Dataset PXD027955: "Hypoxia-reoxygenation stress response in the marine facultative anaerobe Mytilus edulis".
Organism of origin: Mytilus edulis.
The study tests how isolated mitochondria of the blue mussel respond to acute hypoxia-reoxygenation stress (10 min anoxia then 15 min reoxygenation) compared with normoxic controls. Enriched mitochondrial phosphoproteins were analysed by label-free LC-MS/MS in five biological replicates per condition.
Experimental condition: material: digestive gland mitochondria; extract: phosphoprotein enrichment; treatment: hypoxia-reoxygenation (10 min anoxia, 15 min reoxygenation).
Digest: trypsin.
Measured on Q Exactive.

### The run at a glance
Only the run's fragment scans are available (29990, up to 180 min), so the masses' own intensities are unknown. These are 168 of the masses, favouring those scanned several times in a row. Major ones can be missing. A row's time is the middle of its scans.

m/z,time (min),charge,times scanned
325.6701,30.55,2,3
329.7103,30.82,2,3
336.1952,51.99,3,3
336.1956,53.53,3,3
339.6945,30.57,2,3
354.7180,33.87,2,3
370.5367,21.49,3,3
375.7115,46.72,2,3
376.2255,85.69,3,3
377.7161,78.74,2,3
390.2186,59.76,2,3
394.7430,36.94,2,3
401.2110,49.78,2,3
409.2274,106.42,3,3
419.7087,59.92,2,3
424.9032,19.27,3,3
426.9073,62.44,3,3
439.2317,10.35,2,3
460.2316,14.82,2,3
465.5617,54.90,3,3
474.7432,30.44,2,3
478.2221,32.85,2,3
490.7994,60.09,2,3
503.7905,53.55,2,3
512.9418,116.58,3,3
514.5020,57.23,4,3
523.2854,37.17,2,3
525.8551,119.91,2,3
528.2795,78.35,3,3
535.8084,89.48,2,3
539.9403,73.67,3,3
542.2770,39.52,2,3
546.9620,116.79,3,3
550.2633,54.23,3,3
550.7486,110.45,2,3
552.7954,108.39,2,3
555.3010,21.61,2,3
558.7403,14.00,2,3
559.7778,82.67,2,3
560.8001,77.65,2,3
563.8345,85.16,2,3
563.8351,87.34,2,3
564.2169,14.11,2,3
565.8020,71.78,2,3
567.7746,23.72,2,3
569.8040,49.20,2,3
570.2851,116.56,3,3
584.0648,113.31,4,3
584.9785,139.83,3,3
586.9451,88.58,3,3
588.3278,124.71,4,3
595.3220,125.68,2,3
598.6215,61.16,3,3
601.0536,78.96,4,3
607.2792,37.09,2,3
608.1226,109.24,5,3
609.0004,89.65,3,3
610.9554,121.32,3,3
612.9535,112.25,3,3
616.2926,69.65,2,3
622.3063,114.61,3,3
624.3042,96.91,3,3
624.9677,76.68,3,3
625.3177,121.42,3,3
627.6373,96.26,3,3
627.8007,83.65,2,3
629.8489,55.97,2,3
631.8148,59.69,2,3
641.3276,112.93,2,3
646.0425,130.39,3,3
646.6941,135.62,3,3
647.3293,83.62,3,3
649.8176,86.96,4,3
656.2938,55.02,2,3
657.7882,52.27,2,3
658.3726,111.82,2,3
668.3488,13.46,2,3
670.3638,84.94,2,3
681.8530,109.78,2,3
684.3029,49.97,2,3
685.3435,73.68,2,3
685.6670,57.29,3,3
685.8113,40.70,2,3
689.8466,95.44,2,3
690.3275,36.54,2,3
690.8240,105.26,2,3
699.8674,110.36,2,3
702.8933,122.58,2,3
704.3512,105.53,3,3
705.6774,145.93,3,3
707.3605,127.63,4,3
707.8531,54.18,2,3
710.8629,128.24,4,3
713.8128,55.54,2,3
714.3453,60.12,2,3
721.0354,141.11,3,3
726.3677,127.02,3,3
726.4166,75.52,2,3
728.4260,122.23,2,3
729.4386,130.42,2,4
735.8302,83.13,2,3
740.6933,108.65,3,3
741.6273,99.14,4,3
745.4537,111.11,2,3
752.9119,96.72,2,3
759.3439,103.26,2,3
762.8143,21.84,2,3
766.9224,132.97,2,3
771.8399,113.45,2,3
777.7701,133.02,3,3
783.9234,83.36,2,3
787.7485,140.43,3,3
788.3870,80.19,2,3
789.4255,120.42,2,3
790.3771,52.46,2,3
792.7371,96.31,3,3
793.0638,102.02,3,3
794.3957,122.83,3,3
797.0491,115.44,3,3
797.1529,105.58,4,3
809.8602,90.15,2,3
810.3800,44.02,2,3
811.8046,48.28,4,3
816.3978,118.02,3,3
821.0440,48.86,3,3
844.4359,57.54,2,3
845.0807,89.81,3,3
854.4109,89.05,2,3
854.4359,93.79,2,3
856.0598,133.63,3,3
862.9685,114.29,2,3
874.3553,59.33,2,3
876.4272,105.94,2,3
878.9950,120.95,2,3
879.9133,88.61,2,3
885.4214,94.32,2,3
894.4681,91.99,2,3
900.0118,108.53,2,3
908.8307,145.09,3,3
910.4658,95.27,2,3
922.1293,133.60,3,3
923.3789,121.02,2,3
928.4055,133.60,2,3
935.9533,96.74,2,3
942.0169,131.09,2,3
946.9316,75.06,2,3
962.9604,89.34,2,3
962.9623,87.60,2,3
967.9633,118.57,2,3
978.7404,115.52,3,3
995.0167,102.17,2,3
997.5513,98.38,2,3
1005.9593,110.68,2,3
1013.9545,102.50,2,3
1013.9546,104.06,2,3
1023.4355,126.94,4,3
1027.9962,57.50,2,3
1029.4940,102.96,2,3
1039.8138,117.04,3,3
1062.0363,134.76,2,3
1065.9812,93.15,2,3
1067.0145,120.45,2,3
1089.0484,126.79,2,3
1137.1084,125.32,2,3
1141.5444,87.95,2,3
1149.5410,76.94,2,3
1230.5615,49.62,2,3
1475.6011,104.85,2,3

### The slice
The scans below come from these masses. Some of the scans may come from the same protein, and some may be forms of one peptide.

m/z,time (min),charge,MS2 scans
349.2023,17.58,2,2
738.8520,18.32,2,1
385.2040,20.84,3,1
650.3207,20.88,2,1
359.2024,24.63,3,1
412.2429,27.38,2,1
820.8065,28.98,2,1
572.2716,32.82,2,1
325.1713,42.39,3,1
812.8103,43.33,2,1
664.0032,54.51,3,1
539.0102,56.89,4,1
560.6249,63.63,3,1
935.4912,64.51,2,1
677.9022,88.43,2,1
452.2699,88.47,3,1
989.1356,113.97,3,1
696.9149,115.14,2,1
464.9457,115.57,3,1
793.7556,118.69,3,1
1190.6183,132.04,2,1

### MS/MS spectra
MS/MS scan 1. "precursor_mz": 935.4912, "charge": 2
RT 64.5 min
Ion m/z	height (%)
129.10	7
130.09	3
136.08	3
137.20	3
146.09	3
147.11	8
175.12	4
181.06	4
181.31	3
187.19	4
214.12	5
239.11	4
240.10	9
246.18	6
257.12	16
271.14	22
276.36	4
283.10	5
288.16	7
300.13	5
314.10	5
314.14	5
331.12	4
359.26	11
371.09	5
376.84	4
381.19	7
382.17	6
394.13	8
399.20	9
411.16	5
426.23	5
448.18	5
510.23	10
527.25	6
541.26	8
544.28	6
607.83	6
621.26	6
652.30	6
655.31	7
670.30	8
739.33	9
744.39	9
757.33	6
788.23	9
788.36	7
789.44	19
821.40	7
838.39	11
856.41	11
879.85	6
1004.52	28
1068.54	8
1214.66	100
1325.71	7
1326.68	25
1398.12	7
Fragment assignments: 129.10 y1-H2O | 130.09 y1-NH3 | 147.11 y1 | 214.12 b2 | 246.18 y2 | 257.12 internal-QQ | 271.14 b3 | 300.13 internal-NGQ | 314.14 internal-GQQ | 359.26 y3 | 381.19 b4-H2O | 382.17 b4-NH3 | 399.20 b4 | 426.23 internal-QPLS | 510.23 b5-NH3 | 527.25 b5 | 541.26 internal-PLSQD | 607.83 y11^2 | 655.31 b6 | 670.30 internal-PLSQDE | 789.44 y7 | 1004.52 y9 | 1214.66 y11 | 1325.71 y12-NH3
Potential peptides:
  VNGQQQPLSQDESVIVK with an M+1 precursor (0.99)
From: Vitellogenin (MEDL_8662, A0A8S3QDI8)

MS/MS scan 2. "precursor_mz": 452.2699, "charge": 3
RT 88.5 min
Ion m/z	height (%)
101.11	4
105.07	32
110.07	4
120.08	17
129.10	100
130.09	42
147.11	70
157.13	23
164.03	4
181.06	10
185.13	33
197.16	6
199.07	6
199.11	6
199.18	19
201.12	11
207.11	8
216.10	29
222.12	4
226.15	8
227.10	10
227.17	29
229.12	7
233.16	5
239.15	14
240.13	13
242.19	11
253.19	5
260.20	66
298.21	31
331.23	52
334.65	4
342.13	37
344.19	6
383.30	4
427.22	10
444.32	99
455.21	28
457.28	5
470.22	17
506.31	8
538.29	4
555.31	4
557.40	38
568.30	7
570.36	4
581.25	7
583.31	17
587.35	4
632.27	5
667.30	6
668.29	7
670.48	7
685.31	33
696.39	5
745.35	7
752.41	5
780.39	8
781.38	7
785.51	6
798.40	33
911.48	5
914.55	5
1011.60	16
Fragment assignments: 101.11 imm K | 129.10 y1-H2O | 130.09 y1-NH3 | 147.11 y1 | 157.13 internal-LA-CO | 185.13 internal-LA | 199.07 b2-NH3 | 199.11 internal-PE-CO | 199.18 internal-LI-CO | 201.12 internal-DL-CO | 216.10 b2 | 226.15 internal-KP | 227.10 internal-PE | 227.17 internal-LI | 229.12 internal-DL | 242.19 y2-H2O | 260.20 y2 | 298.21 internal-ILA | 331.23 y3 | 334.65 b6-NH3^2 | 342.13 internal-PED | 344.19 b3 | 444.32 y4 | 455.21 internal-PEDL | 470.22 internal-KPED | 506.31 y9^2 | 557.40 y5 | 568.30 internal-PEDLI | 570.36 y10^2 | 667.30 b6-H2O | 668.29 b6-NH3 | 670.48 y6 | 685.31 b6 | 780.39 b7-H2O | 781.38 b7-NH3 | 785.51 y7 | 798.40 b7 | 911.48 b8 | 914.55 y8 | 1011.60 y9
Potential peptides:
  SQKPEDLILALK (0.99)
From: Vitellogenin (MEDL_8662, A0A8S3QDI8)

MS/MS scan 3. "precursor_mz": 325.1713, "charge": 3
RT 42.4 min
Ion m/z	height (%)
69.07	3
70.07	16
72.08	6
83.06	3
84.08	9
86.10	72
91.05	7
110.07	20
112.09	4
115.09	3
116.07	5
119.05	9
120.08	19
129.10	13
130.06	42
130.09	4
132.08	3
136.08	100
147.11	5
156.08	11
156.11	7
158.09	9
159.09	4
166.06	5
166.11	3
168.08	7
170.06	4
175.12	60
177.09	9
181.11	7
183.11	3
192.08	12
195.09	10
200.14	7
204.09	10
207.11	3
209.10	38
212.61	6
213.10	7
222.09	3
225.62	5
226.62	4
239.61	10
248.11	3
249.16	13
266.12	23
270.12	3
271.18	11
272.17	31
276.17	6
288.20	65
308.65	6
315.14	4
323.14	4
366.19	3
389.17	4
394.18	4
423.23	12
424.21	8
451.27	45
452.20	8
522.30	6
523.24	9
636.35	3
Fragment assignments: 86.10 imm L/I | 110.07 imm H | 112.09 imm R-NH3 | 136.08 imm Y | 158.09 y1-NH3 | 159.09 imm W | 175.12 y1 | 181.11 a2 | 195.09 internal-HG | 209.10 b2 | 248.11 b3-H2O | 266.12 b3 | 271.18 y2-NH3 | 288.20 y2 | 315.14 internal-GWA | 424.21 a4 | 451.27 y3 | 452.20 b4 | 522.30 y4 | 523.24 b5
Potential peptides:
  AHGWAYIR (0.99)
From: Pyruvate dehydrogenase E1 component subunit alpha (MEDL_43508, A0A8S3THU1)

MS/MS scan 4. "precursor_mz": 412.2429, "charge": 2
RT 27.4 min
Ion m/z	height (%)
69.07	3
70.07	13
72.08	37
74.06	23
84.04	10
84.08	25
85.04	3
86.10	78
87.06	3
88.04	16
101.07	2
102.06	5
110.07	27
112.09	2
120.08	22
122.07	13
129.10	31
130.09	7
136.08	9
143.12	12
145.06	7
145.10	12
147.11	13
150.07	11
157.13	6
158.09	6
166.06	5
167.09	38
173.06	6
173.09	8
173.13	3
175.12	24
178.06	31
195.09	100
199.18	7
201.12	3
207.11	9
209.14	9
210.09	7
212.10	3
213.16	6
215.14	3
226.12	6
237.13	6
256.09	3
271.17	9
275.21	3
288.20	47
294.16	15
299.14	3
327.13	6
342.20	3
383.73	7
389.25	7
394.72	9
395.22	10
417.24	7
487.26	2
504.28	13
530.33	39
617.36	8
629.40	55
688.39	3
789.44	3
Fragment assignments: 72.08 imm V | 84.04 imm E-H2O | 86.10 imm L/I | 102.06 imm E | 110.07 imm H | 112.09 imm R-NH3 | 158.09 y1-NH3 | 167.09 a2 | 175.12 y1 | 195.09 b2 | 209.14 internal-HV-CO | 213.16 internal-VL | 237.13 internal-HV | 271.17 y2-NH3 | 288.20 y2 | 294.16 b3 | 342.20 internal-VLE | 383.73 y6^2 | 417.24 y3 | 530.33 y4 | 629.40 y5
Potential peptides:
  GHVLEIR (0.99)
From: Vitellogenin (MEDL_8662, A0A8S3QDI8)

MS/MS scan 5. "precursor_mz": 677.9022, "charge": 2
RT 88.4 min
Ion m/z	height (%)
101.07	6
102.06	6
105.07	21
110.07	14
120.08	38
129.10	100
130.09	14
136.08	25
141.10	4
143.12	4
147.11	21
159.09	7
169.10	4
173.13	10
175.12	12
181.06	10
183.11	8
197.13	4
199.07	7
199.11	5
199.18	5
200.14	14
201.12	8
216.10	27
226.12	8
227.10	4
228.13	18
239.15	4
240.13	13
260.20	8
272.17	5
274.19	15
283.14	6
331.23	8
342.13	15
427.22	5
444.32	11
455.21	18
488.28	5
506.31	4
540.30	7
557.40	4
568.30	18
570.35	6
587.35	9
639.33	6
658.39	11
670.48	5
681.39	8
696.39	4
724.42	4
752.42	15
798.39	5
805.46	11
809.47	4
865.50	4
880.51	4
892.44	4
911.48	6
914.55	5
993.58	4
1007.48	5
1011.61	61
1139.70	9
The same neutral mass as scan 2, at another charge and at about the same time. Recurring here: that scan's y3, y4, y5, y6, y8, y9, y9^2 and y10^2.
Fragment assignments: 101.07 imm Q | 102.06 imm E | 129.10 y1-H2O | 130.09 y1-NH3 | 147.11 y1 | 199.07 b2-NH3 | 216.10 b2 | 260.20 y2 | 331.23 y3 | 342.13 internal-PED | 444.32 y4 | 455.21 internal-PEDL | 506.31 y9^2 | 557.40 y5 | 568.30 internal-PEDLI | 570.35 y10^2 | 670.48 y6 | 798.39 b7 | 911.48 b8 | 914.55 y8 | 993.58 y9-H2O | 1011.61 y9 | 1139.70 y10
Potential peptides:
  SQKPEDLILALK (0.99)
From: Vitellogenin (MEDL_8662, A0A8S3QDI8)

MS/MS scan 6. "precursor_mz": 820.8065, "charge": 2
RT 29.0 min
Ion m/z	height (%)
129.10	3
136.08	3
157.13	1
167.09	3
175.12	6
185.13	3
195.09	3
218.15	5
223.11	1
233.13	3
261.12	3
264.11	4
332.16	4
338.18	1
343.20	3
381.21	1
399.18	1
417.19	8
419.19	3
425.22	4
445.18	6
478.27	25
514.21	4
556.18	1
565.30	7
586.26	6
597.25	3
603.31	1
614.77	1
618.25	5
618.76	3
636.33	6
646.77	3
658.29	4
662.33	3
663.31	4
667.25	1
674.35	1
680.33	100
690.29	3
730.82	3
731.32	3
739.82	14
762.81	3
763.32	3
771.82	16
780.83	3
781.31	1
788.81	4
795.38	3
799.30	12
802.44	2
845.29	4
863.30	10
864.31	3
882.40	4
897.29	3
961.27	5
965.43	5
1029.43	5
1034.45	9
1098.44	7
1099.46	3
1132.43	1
Fragment assignments: 136.08 imm Y | 167.09 internal-GH-CO | 175.12 y1 | 195.09 internal-GH | 223.11 a2 | 338.18 y2 | 417.19 a4 | 425.22 y3 | 445.18 b4 | 514.21 b5-H3PO4 | 618.25 y11-H3PO4^2 | 646.77 y12-H3PO4^2 | 662.33 y6-H2O | 663.31 y6-NH3 | 667.25 y11^2 | 680.33 y6 | 690.29 y13-H3PO4^2 | 771.82 p-H3PO4^2 | 788.81 p-CH4SO^2 | 795.38 y7 | 863.30 b8-H3PO4 | 882.40 y8 | 961.27 b8 | 965.43 y9-CH4SO | 1029.43 y9 | 1098.44 y10-H3PO4 | 1132.43 y10-CH4SO
Potential peptides:
  YSGHS[Phospho]M[Oxidation]SDPGTSYR (0.99)
From: Pyruvate dehydrogenase E1 component subunit alpha (MEDL_43508, A0A8S3THU1)

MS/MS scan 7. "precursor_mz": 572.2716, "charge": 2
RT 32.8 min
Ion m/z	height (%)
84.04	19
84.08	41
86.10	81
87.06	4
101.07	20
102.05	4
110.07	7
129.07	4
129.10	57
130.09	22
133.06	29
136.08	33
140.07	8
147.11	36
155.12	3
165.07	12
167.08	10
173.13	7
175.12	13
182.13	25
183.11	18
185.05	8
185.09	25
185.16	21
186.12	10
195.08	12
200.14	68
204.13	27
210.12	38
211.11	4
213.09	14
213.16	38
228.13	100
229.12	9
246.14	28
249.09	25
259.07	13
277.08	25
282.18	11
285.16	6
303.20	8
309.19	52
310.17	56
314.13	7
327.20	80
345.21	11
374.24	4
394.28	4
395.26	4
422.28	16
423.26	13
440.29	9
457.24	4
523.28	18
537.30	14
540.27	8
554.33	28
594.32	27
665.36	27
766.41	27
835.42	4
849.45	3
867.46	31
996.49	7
Fragment assignments: 84.04 imm E-H2O | 84.08 imm K-NH3 | 86.10 imm L/I | 87.06 imm N | 102.05 imm E | 129.10 y1-H2O | 130.09 y1-NH3 | 136.08 imm Y | 147.11 y1 | 213.09 b2-CH4SO | 249.09 a2 | 259.07 b2-H2O | 277.08 b2 | 285.16 internal-GNL | 310.17 y2 | 314.13 b3-CH4SO | 423.26 y3 | 537.30 y4 | 540.27 p-CH4SO^2 | 594.32 y5 | 665.36 y6 | 766.41 y7 | 849.45 y8-H2O | 867.46 y8 | 996.49 y9
Potential peptides:
  M[Oxidation]ETTAGNLYK (0.99)
From: Pyruvate dehydrogenase E1 component subunit alpha (MEDL_43508, A0A8S3THU1)

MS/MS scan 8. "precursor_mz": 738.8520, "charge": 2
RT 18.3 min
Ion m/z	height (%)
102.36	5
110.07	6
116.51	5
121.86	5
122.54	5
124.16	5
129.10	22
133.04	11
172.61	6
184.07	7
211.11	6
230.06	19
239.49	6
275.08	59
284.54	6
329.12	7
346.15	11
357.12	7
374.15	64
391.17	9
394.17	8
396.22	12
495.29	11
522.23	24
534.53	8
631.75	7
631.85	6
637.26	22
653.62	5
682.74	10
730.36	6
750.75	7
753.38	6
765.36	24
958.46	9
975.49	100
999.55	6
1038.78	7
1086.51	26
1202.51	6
Fragment assignments: 129.10 y1-H2O | 133.04 a1 | 275.08 b2 | 346.15 a3 | 357.12 b3-NH3 | 374.15 b3 | 394.17 y3 | 522.23 y4 | 637.26 y5 | 765.36 y6 | 958.46 y8-NH3 | 975.49 y8 | 1086.51 y9-NH3
Potential peptides:
  C[Carbamidomethyl]NVQPIKDQC[Carbamidomethyl]SK (0.99)
From: Vitellogenin (MEDL_8662, A0A8S3QDI8)

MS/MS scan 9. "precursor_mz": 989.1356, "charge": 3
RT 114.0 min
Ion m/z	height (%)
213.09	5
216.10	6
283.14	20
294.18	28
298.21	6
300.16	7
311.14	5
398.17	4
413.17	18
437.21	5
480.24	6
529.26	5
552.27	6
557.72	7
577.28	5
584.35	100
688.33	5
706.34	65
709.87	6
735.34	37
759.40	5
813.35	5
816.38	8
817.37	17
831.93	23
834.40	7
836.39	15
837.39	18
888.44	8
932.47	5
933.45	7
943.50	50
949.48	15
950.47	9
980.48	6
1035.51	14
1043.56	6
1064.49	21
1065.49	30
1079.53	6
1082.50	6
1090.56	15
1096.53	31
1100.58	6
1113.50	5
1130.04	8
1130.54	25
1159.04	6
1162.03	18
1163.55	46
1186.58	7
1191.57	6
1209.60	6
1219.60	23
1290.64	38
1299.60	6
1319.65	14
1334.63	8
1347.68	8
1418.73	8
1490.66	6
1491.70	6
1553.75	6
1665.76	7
Fragment assignments: 294.18 y2 | 298.21 b3 | 300.16 internal-IAD | 413.17 internal-PEAD | 480.24 y4 | 552.27 internal-PPLED | 688.33 y6-H2O | 706.34 y6 | 816.38 y7-H2O | 817.37 y7-NH3 | 834.40 y7 | 933.45 y8 | 1079.53 y9-NH3 | 1096.53 y9 | 1113.50 y18^2 | 1130.04 b20^2 | 1130.54 b20^2+i | 1162.03 y19^2 | 1209.60 y10
Potential peptides:
  LAIADTGPPLEDM[Oxidation]YDHIYVQPEADFK with an M+1 precursor (0.90)
From: Pyruvate dehydrogenase E1 component subunit alpha (MEDL_43508, A0A8S3THU1)

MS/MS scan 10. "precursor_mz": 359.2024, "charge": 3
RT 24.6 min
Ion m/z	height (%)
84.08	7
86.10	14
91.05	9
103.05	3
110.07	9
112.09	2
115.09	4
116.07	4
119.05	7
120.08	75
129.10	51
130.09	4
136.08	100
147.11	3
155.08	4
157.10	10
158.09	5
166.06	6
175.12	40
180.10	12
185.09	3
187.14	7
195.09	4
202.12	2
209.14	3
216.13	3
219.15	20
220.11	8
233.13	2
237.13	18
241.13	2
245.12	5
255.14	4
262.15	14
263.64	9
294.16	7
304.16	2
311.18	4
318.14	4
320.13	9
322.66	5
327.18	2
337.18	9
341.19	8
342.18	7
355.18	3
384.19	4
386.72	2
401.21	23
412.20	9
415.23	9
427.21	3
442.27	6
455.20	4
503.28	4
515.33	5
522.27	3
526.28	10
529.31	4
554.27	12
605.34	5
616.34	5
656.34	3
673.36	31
Fragment assignments: 84.08 imm K-NH3 | 112.09 imm R-NH3 | 120.08 imm F | 158.09 y1-NH3 | 175.12 y1 | 219.15 a2 | 304.16 b3 | 337.18 y6^2 | 384.19 y3-NH3 | 386.72 b8^2 | 401.21 y3 | 415.23 y8^2 | 529.31 y4 | 616.34 y5 | 656.34 y6-NH3 | 673.36 y6
Potential peptides:
  FVGVGSKPER (0.99)
From: Vitellogenin (MEDL_8662, A0A8S3QDI8)

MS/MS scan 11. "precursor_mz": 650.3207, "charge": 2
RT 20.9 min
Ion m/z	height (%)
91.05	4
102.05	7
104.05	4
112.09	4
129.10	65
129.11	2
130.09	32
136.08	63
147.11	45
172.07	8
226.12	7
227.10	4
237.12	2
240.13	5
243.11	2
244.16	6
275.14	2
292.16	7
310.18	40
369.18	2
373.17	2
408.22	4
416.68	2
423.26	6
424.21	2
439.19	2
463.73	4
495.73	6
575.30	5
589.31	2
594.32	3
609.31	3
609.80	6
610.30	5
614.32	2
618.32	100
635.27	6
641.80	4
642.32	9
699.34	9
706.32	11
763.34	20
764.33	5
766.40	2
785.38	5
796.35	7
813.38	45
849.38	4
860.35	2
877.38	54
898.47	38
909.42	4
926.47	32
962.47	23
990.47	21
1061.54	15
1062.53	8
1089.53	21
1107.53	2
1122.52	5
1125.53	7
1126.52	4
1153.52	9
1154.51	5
Against scan 7, the neutral mass is about 156.10 Da heavier. Recurring here: scan 7's y1, y2, y3, y5 and y7.
Fragment assignments: 102.05 imm E | 104.05 imm M | 112.09 imm R-NH3 | 129.10 y1-H2O | 129.11 a1 | 130.09 y1-NH3 | 136.08 imm Y | 147.11 y1 | 172.07 internal-GN | 243.11 internal-AGN | 292.16 y2-H2O | 310.18 y2 | 373.17 b7-H2O^2 | 423.26 y3 | 439.19 b8^2 | 495.73 b9^2 | 594.32 y5 | 618.32 p-CH4SO^2 | 635.27 b5 | 641.80 p-NH3^2 | 642.32 b6-CH4SO | 699.34 b7-CH4SO | 706.32 b6 | 763.34 b7 | 766.40 y7 | 813.38 b8-CH4SO | 860.35 b8-NH3 | 877.38 b8 | 926.47 b9-CH4SO | 962.47 a9 | 990.47 b9 | 1089.53 b10-CH4SO | 1125.53 y10-H2O | 1126.52 y10-NH3 | 1153.52 b10
Potential peptides:
  RM[Oxidation]ETTAGNLYK (0.99)
From: Pyruvate dehydrogenase E1 component subunit alpha (MEDL_43508, A0A8S3THU1)

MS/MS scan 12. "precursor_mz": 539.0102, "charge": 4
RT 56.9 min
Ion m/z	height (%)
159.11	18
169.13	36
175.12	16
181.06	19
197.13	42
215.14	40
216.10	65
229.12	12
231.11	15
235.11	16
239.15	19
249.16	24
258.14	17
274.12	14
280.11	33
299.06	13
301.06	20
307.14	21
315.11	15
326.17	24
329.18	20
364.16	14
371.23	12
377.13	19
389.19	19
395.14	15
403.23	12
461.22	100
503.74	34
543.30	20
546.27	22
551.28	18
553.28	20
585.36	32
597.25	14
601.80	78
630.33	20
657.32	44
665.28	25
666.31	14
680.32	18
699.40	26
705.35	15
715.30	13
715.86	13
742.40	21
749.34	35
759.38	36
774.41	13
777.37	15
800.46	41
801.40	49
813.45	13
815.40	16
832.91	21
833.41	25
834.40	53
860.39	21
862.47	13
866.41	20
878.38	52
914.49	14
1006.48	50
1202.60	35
Fragment assignments: 169.13 internal-PV-CO | 197.13 internal-PV | 216.10 b2 | 229.12 internal-VE | 231.11 y4^2 | 235.11 internal-FS | 258.14 internal-KE | 274.12 internal-IC[Carbamidomethyl] | 307.14 y2 | 315.11 internal-PGC[Carbamidomethyl] | 326.17 internal-VEP | 329.18 b3 | 364.16 y3 | 377.13 internal-C[Carbamidomethyl]FS-H2O | 395.14 internal-C[Carbamidomethyl]FS | 461.22 y4 | 503.74 y8^2 | 546.27 internal-KEC[Carbamidomethyl]K | 553.28 y9^2 | 601.80 y10^2 | 657.32 y11-H2O^2 | 715.86 y12^2 | 749.34 y6 | 759.38 y13^2 | 832.91 y14^2 | 833.41 y14^2+i | 878.38 y7 | 1006.48 y8 | 1202.60 y10
Potential peptides:
  SQIC[Carbamidomethyl]FSVEPVKEC[Carbamidomethyl]KPGC[Carbamidomethyl]K (0.99)
From: Vitellogenin (MEDL_8662, A0A8S3QDI8)

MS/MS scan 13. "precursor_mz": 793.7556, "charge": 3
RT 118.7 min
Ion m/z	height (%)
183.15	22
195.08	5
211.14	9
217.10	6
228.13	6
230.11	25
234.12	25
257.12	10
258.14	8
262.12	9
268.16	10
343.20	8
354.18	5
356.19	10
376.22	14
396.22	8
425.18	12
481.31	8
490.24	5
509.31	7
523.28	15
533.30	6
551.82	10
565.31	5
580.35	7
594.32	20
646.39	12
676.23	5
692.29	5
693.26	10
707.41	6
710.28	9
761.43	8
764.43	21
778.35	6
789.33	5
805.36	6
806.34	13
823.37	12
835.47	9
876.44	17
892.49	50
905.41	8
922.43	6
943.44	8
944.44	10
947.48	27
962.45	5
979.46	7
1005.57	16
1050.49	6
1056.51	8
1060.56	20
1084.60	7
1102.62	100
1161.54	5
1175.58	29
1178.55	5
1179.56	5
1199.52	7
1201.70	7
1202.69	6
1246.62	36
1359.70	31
Fragment assignments: 183.15 internal-PL-CO | 211.14 internal-PL | 228.13 internal-QV | 230.11 internal-TQ | 234.12 a2 | 257.12 internal-GAQ | 258.14 y2-NH3 | 262.12 b2 | 268.16 internal-PLG | 356.19 internal-VGAQ | 376.22 y3 | 396.22 internal-AQVP | 425.18 b3 | 509.31 internal-PLGAGI | 523.28 y4 | 551.82 y11^2 | 594.32 y5 | 692.29 b7-H2O | 693.26 b7-NH3 | 707.41 y6 | 710.28 b7 | 764.43 y7 | 805.36 b8-H2O | 806.34 b8-NH3 | 823.37 b8 | 835.47 y8 | 892.49 y9 | 905.41 b9-NH3 | 922.43 b9 | 962.45 b10-NH3 | 979.46 b10 | 1005.57 y10 | 1050.49 b11 | 1084.60 y11-H2O | 1102.62 y11 | 1161.54 b12-NH3 | 1178.55 b12 | 1179.56 b12+i | 1201.70 y12
Potential peptides:
  NFYGGNGIVGAQVPLGAGIAFTQK (0.99)
From: Pyruvate dehydrogenase E1 component subunit alpha (MEDL_43508, A0A8S3THU1)

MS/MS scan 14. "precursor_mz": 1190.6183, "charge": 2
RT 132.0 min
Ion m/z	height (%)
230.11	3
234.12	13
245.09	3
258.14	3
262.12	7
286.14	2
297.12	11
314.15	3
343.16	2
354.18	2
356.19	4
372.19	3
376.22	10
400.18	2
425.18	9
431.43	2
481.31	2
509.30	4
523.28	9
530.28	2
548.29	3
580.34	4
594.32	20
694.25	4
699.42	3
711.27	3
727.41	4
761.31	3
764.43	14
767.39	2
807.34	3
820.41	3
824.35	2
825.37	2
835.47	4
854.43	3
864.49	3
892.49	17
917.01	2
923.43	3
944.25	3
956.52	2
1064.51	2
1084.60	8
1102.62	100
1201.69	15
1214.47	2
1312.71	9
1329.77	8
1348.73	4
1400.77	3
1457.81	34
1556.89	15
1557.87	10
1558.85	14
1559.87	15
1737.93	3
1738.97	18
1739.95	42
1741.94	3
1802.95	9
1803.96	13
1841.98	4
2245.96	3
Relative to scan 13, the neutral mass is about 0.98 Da heavier. The peaks in common include scan 13's y3, y4, y5, y7, y8, y9, y11 and y12. Moved by the same mass: scan 13's b8 to 824.35, b9 to 923.43.
Fragment assignments: 230.11 internal-TQ | 234.12 a2 | 245.09 b2-NH3 | 258.14 y2-NH3 | 262.12 b2 | 286.14 internal-N[Deamidated]GI | 356.19 internal-VGAQ | 376.22 y3 | 425.18 b3 | 509.30 internal-PLGAGI | 523.28 y4 | 594.32 y5 | 694.25 b7-NH3 | 711.27 b7 | 764.43 y7 | 824.35 b8 | 835.47 y8 | 892.49 y9 | 923.43 b9 | 1084.60 y11-H2O | 1102.62 y11 | 1201.69 y12 | 1312.71 y13-NH3 | 1329.77 y13 | 1400.77 y14 | 1457.81 y15 | 1556.89 y16
Potential peptides:
  NFYGGN[Deamidated]GIVGAQVPLGAGIAFTQK (0.90)
From: Pyruvate dehydrogenase E1 component subunit alpha (MEDL_43508, A0A8S3THU1)

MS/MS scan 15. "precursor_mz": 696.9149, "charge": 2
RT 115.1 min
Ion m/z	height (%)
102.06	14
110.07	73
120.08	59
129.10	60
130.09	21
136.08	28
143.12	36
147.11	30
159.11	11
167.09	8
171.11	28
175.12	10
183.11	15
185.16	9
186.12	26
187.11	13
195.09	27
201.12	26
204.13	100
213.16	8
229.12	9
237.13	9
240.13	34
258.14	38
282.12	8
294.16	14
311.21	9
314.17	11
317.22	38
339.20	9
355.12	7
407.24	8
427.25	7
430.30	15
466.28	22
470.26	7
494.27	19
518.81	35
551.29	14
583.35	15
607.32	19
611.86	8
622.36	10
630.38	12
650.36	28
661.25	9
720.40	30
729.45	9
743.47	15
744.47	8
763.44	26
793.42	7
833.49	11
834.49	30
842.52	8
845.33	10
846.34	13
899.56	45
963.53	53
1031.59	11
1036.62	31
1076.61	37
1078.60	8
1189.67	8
Fragment assignments: 102.06 imm E | 110.07 imm H | 129.10 y1-H2O | 130.09 y1-NH3 | 143.12 a2 | 147.11 y1 | 167.09 internal-HG-CO | 171.11 b2 | 183.11 internal-IS-H2O | 185.16 internal-VL-CO | 186.12 y2-H2O | 187.11 y2-NH3 | 195.09 internal-HG | 201.12 internal-IS | 204.13 y2 | 213.16 internal-VL | 237.13 internal-VH | 240.13 b3-H2O | 258.14 b3 | 294.16 internal-VHG | 314.17 internal-LAE | 317.22 y3 | 339.20 b4-H2O | 407.24 internal-HGVL | 427.25 internal-LAEL | 430.30 y4 | 466.28 a5 | 494.27 b5 | 518.81 y10^2 | 551.29 b6 | 611.86 y12^2 | 630.38 y6 | 650.36 b7 | 743.47 y7 | 763.44 b8 | 834.49 b9 | 899.56 y9 | 963.53 b10 | 1036.62 y10 | 1076.61 b11
Potential peptides:
  GISVHGVLAELIGK (0.99)
From: Pyruvate dehydrogenase E1 component subunit alpha (MEDL_43508, A0A8S3THU1)

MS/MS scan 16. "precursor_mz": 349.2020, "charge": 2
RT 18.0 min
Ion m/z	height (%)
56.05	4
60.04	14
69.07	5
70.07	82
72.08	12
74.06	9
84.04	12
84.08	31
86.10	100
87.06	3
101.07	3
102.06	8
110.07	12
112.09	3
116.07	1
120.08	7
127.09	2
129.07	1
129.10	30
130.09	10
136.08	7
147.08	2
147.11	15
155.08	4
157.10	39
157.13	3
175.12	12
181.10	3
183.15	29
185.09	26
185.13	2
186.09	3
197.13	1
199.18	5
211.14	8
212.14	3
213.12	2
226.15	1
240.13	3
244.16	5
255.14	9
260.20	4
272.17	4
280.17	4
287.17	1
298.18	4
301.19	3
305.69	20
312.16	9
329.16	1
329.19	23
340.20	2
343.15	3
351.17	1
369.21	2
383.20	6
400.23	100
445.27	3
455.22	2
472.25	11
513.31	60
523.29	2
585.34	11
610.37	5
Fragment assignments: 60.04 a1 | 70.07 imm P | 86.10 imm L/I | 101.07 internal-AG-CO | 112.09 imm R-NH3 | 127.09 internal-GP-CO | 129.07 internal-AG | 155.08 internal-GP | 157.10 a2 | 157.13 internal-IA-CO | 175.12 y1 | 183.15 internal-PI-CO | 185.09 b2 | 185.13 internal-IA | 211.14 internal-PI | 255.14 y2-NH3 | 272.17 y2 | 280.17 b3-H2O | 298.18 b3 | 305.69 y6^2 | 312.16 y3-NH3 | 329.19 y3 | 340.20 p-H2O^2 | 369.21 b4 | 383.20 y4-NH3 | 400.23 y4 | 513.31 y5 | 610.37 y6
Potential peptides:
  SPIAGPR (0.99)
From: Vitellogenin (MEDL_8662, A0A8S3QDI8)

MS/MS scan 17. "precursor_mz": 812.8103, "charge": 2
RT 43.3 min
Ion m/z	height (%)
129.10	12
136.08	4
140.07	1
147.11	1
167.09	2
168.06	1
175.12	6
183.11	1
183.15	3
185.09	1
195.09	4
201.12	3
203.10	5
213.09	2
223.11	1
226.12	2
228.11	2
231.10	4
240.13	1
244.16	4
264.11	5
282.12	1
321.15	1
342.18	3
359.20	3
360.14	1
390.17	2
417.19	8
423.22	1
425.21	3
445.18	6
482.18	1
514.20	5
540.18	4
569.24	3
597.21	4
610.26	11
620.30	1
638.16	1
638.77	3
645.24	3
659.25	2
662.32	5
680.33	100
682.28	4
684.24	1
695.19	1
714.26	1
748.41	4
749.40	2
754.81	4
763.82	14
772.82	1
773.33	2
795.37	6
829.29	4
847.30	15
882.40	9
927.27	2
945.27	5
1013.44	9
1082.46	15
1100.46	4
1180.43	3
Against scan 6, the neutral mass is about 15.99 Da lighter. Recurring here: that scan's b4, y1, y3, y6, y7 and y8. Moved by the same mass, divided by the ion's charge: scan 6's b8 to 945.27, y9 to 1013.44, y11^2 to 659.25.
Fragment assignments: 136.08 imm Y | 167.09 internal-GH-CO | 175.12 y1 | 185.09 internal-DP-CO | 195.09 internal-GH | 213.09 internal-DP | 223.11 a2 | 264.11 internal-SGH-H2O | 282.12 internal-SGH | 321.15 y2-NH3 | 417.19 a4 | 425.21 y3 | 445.18 b4 | 514.20 b5-H3PO4 | 610.26 y11-H3PO4^2 | 638.77 y12-H3PO4^2 | 645.24 b6-H3PO4 | 659.25 y11^2 | 662.32 y6-H2O | 680.33 y6 | 682.28 y13-H3PO4^2 | 763.82 p-H3PO4^2 | 795.37 y7 | 847.30 b8-H3PO4 | 882.40 y8 | 927.27 b8-H2O | 945.27 b8 | 1013.44 y9 | 1082.46 y10-H3PO4 | 1180.43 y10
Potential peptides:
  YSGHS[Phospho]MSDPGTSYR (0.99)
From: Pyruvate dehydrogenase E1 component subunit alpha (MEDL_43508, A0A8S3THU1)

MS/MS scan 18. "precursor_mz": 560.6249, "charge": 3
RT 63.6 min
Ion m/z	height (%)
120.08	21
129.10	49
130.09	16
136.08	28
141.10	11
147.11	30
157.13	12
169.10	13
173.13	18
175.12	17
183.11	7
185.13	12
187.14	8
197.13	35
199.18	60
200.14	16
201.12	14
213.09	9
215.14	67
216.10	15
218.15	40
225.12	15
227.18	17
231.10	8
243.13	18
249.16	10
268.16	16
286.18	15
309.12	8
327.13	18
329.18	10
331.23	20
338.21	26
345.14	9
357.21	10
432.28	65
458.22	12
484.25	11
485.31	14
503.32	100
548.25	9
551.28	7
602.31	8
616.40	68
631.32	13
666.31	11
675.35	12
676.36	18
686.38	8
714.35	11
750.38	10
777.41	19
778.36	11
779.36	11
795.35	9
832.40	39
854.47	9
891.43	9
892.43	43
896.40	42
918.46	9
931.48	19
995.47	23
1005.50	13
Fragment assignments: 129.10 y1-H2O | 130.09 y1-NH3 | 147.11 y1 | 199.18 a2 | 227.18 b2 | 338.21 b3-H2O | 551.28 y4 | 602.31 y5-CH4SO | 666.31 y5 | 795.35 y6 | 832.40 y7-CH4SO | 896.40 y7 | 995.47 y8
Potential peptides:
  LLETNLVTEDEM[Oxidation]KK with an M+1 precursor (0.98)
From: Pyruvate dehydrogenase E1 component subunit alpha (MEDL_43508, A0A8S3THU1)

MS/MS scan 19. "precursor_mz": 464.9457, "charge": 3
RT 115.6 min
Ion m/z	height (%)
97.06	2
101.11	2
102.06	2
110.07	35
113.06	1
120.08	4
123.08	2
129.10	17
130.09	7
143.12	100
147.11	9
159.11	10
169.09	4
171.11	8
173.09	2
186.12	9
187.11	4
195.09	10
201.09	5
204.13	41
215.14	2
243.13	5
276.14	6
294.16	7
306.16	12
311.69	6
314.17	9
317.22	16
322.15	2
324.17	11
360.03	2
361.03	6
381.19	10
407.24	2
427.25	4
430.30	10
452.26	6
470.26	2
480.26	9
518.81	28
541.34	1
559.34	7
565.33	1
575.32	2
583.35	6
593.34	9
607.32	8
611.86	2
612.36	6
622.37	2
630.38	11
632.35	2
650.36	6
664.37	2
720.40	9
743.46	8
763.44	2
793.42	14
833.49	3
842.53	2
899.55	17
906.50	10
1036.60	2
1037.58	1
Same neutral mass as scan 15, in a different charge state and at about the same time. Recurring here: scan 15's y3, y4, y6, y7, y9, y10, y10^2 and y12^2.
Fragment assignments: 101.11 imm K | 102.06 imm E | 110.07 imm H | 129.10 y1-H2O | 130.09 y1-NH3 | 143.12 a2 | 147.11 y1 | 159.11 y3^2 | 171.11 b2 | 173.09 internal-AE-CO | 186.12 y2-H2O | 187.11 y2-NH3 | 195.09 internal-HG | 201.09 internal-AE | 204.13 y2 | 215.14 internal-EL-CO | 243.13 internal-EL | 294.16 internal-VHG | 306.16 internal-SVH-H2O | 314.17 internal-LAE | 317.22 y3 | 324.17 internal-SVH | 381.19 internal-SVHG | 407.24 internal-HGVL | 427.25 internal-LAEL | 430.30 y4 | 518.81 y10^2 | 541.34 y5-H2O | 559.34 y5 | 611.86 y12^2 | 622.37 a7 | 630.38 y6 | 632.35 b7-H2O | 650.36 b7 | 743.46 y7 | 763.44 b8 | 842.53 y8 | 899.55 y9 | 1036.60 y10
Potential peptides:
  GISVHGVLAELIGK (0.99)
From: Pyruvate dehydrogenase E1 component subunit alpha (MEDL_43508, A0A8S3THU1)

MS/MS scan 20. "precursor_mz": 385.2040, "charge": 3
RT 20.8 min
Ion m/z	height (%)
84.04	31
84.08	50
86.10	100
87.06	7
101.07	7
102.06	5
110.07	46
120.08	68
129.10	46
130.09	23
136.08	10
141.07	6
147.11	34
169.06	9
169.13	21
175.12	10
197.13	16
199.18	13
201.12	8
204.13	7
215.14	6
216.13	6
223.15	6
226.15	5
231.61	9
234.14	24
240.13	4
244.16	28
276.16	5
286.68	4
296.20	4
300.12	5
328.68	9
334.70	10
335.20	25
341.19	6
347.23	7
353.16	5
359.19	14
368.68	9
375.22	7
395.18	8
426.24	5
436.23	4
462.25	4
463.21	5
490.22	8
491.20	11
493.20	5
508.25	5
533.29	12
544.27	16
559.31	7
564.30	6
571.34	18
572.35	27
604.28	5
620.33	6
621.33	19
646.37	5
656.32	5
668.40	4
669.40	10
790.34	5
Fragment assignments: 84.04 imm Q-NH3 | 84.08 imm K-NH3 | 86.10 imm L/I | 101.07 a1 | 110.07 imm H | 129.10 y1-H2O | 130.09 y1-NH3 | 147.11 y1 | 169.06 b2-NH3 | 216.13 y2-H2O | 234.14 y2 | 347.23 y3 | 353.16 b4-H2O | 395.18 b8-H2O^2 | 462.25 y4 | 490.22 b5-H2O | 491.20 b5-NH3 | 533.29 y5 | 604.28 b6-NH3 | 646.37 y6 | 790.34 b8-NH3
Potential peptides:
  QGGQHIADISK (0.99)
From: Vitellogenin (MEDL_8662, A0A8S3QDI8)

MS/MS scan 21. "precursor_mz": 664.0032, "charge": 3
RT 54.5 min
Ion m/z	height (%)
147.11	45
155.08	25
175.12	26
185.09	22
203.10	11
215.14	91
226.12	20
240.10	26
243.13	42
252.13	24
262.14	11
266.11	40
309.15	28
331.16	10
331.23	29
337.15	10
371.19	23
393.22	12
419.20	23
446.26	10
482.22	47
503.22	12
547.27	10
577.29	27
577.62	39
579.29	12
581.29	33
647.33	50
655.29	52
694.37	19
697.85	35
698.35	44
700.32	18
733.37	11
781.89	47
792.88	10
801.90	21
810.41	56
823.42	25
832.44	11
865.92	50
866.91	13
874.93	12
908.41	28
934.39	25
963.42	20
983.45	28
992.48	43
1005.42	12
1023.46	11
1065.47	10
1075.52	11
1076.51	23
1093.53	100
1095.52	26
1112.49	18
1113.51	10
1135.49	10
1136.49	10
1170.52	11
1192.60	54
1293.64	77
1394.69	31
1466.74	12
Fragment assignments: 147.11 y1 | 155.08 internal-GP | 185.09 internal-TT-H2O | 203.10 internal-TT | 215.14 a2 | 226.12 internal-GPA | 243.13 b2 | 331.23 y3 | 371.19 b3 | 446.26 y4 | 547.27 y9^2 | 647.33 y11^2 | 697.85 y12^2 | 698.35 y12^2+i | 733.37 y13^2 | 781.89 y14^2 | 801.90 y15-NH3^2 | 810.41 y15^2 | 832.44 y7 | 865.92 y16-NH3^2 | 992.48 y8 | 1075.52 y9-H2O | 1076.51 y9-NH3 | 1093.53 y9 | 1192.60 y10 | 1293.64 y11 | 1394.69 y12
Potential peptides:
  LEQGPATTVTC[Carbamidomethyl]TREDALK (0.99)
From: Pyruvate dehydrogenase E1 component subunit alpha (MEDL_43508, A0A8S3THU1)

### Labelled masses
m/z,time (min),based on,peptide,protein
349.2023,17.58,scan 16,SPIAGPR,Vitellogenin (A0A8S3QDI8)
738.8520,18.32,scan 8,C[Carbamidomethyl]NVQPIKDQC[Carbamidomethyl]SK,Vitellogenin (A0A8S3QDI8)
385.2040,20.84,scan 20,QGGQHIADISK,Vitellogenin (A0A8S3QDI8)
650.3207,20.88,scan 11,RM[Oxidation]ETTAGNLYK,Pyruvate dehydrogenase E1 component subunit alpha (A0A8S3THU1)
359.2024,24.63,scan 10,FVGVGSKPER,Vitellogenin (A0A8S3QDI8)
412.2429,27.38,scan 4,GHVLEIR,Vitellogenin (A0A8S3QDI8)
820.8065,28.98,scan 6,YSGHS[Phospho]M[Oxidation]SDPGTSYR,Pyruvate dehydrogenase E1 component subunit alpha (A0A8S3THU1)
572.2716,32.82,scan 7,M[Oxidation]ETTAGNLYK,Pyruvate dehydrogenase E1 component subunit alpha (A0A8S3THU1)
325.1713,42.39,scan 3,AHGWAYIR,Pyruvate dehydrogenase E1 component subunit alpha (A0A8S3THU1)
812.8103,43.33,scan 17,YSGHS[Phospho]MSDPGTSYR,Pyruvate dehydrogenase E1 component subunit alpha (A0A8S3THU1)
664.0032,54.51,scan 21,LEQGPATTVTC[Carbamidomethyl]TREDALK,Pyruvate dehydrogenase E1 component subunit alpha (A0A8S3THU1)
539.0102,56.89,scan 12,SQIC[Carbamidomethyl]FSVEPVKEC[Carbamidomethyl]KPGC[Carbamidomethyl]K,Vitellogenin (A0A8S3QDI8)
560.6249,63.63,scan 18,LLETNLVTEDEM[Oxidation]KK with an M+1 precursor,Pyruvate dehydrogenase E1 component subunit alpha (A0A8S3THU1)
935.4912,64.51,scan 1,VNGQQQPLSQDESVIVK with an M+1 precursor,Vitellogenin (A0A8S3QDI8)
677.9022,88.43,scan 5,SQKPEDLILALK,Vitellogenin (A0A8S3QDI8)
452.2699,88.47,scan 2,SQKPEDLILALK,Vitellogenin (A0A8S3QDI8)
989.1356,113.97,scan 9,LAIADTGPPLEDM[Oxidation]YDHIYVQPEADFK with an M+1 precursor,Pyruvate dehydrogenase E1 component subunit alpha (A0A8S3THU1)
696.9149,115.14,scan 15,GISVHGVLAELIGK,Pyruvate dehydrogenase E1 component subunit alpha (A0A8S3THU1)
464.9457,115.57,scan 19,GISVHGVLAELIGK,Pyruvate dehydrogenase E1 component subunit alpha (A0A8S3THU1)
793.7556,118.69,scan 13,NFYGGNGIVGAQVPLGAGIAFTQK,Pyruvate dehydrogenase E1 component subunit alpha (A0A8S3THU1)
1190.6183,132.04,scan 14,NFYGGN[Deamidated]GIVGAQVPLGAGIAFTQK,Pyruvate dehydrogenase E1 component subunit alpha (A0A8S3THU1)

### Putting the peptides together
- Scans 1, 2, 4, 5, 8, 10, 12, 16 and 20: 8 peptides of Vitellogenin (MEDL_8662, A0A8S3QDI8). These scans cover residues 141-147, 322-328, 587-598, 1251-1260, 1815-1825, 2326-2342, 2433-2444 and 2470-2487 of its 2547 residues.
- Scans 3, 6, 7, 9, 11, 13, 14, 15, 17, 18, 19 and 21: 9 peptides of Pyruvate dehydrogenase E1 component subunit alpha (MEDL_43508, A0A8S3THU1). These scans cover residues 41-58, 68-78, 115-136, 154-177, 283-296, 318-331 and 346-371 of its 384 residues.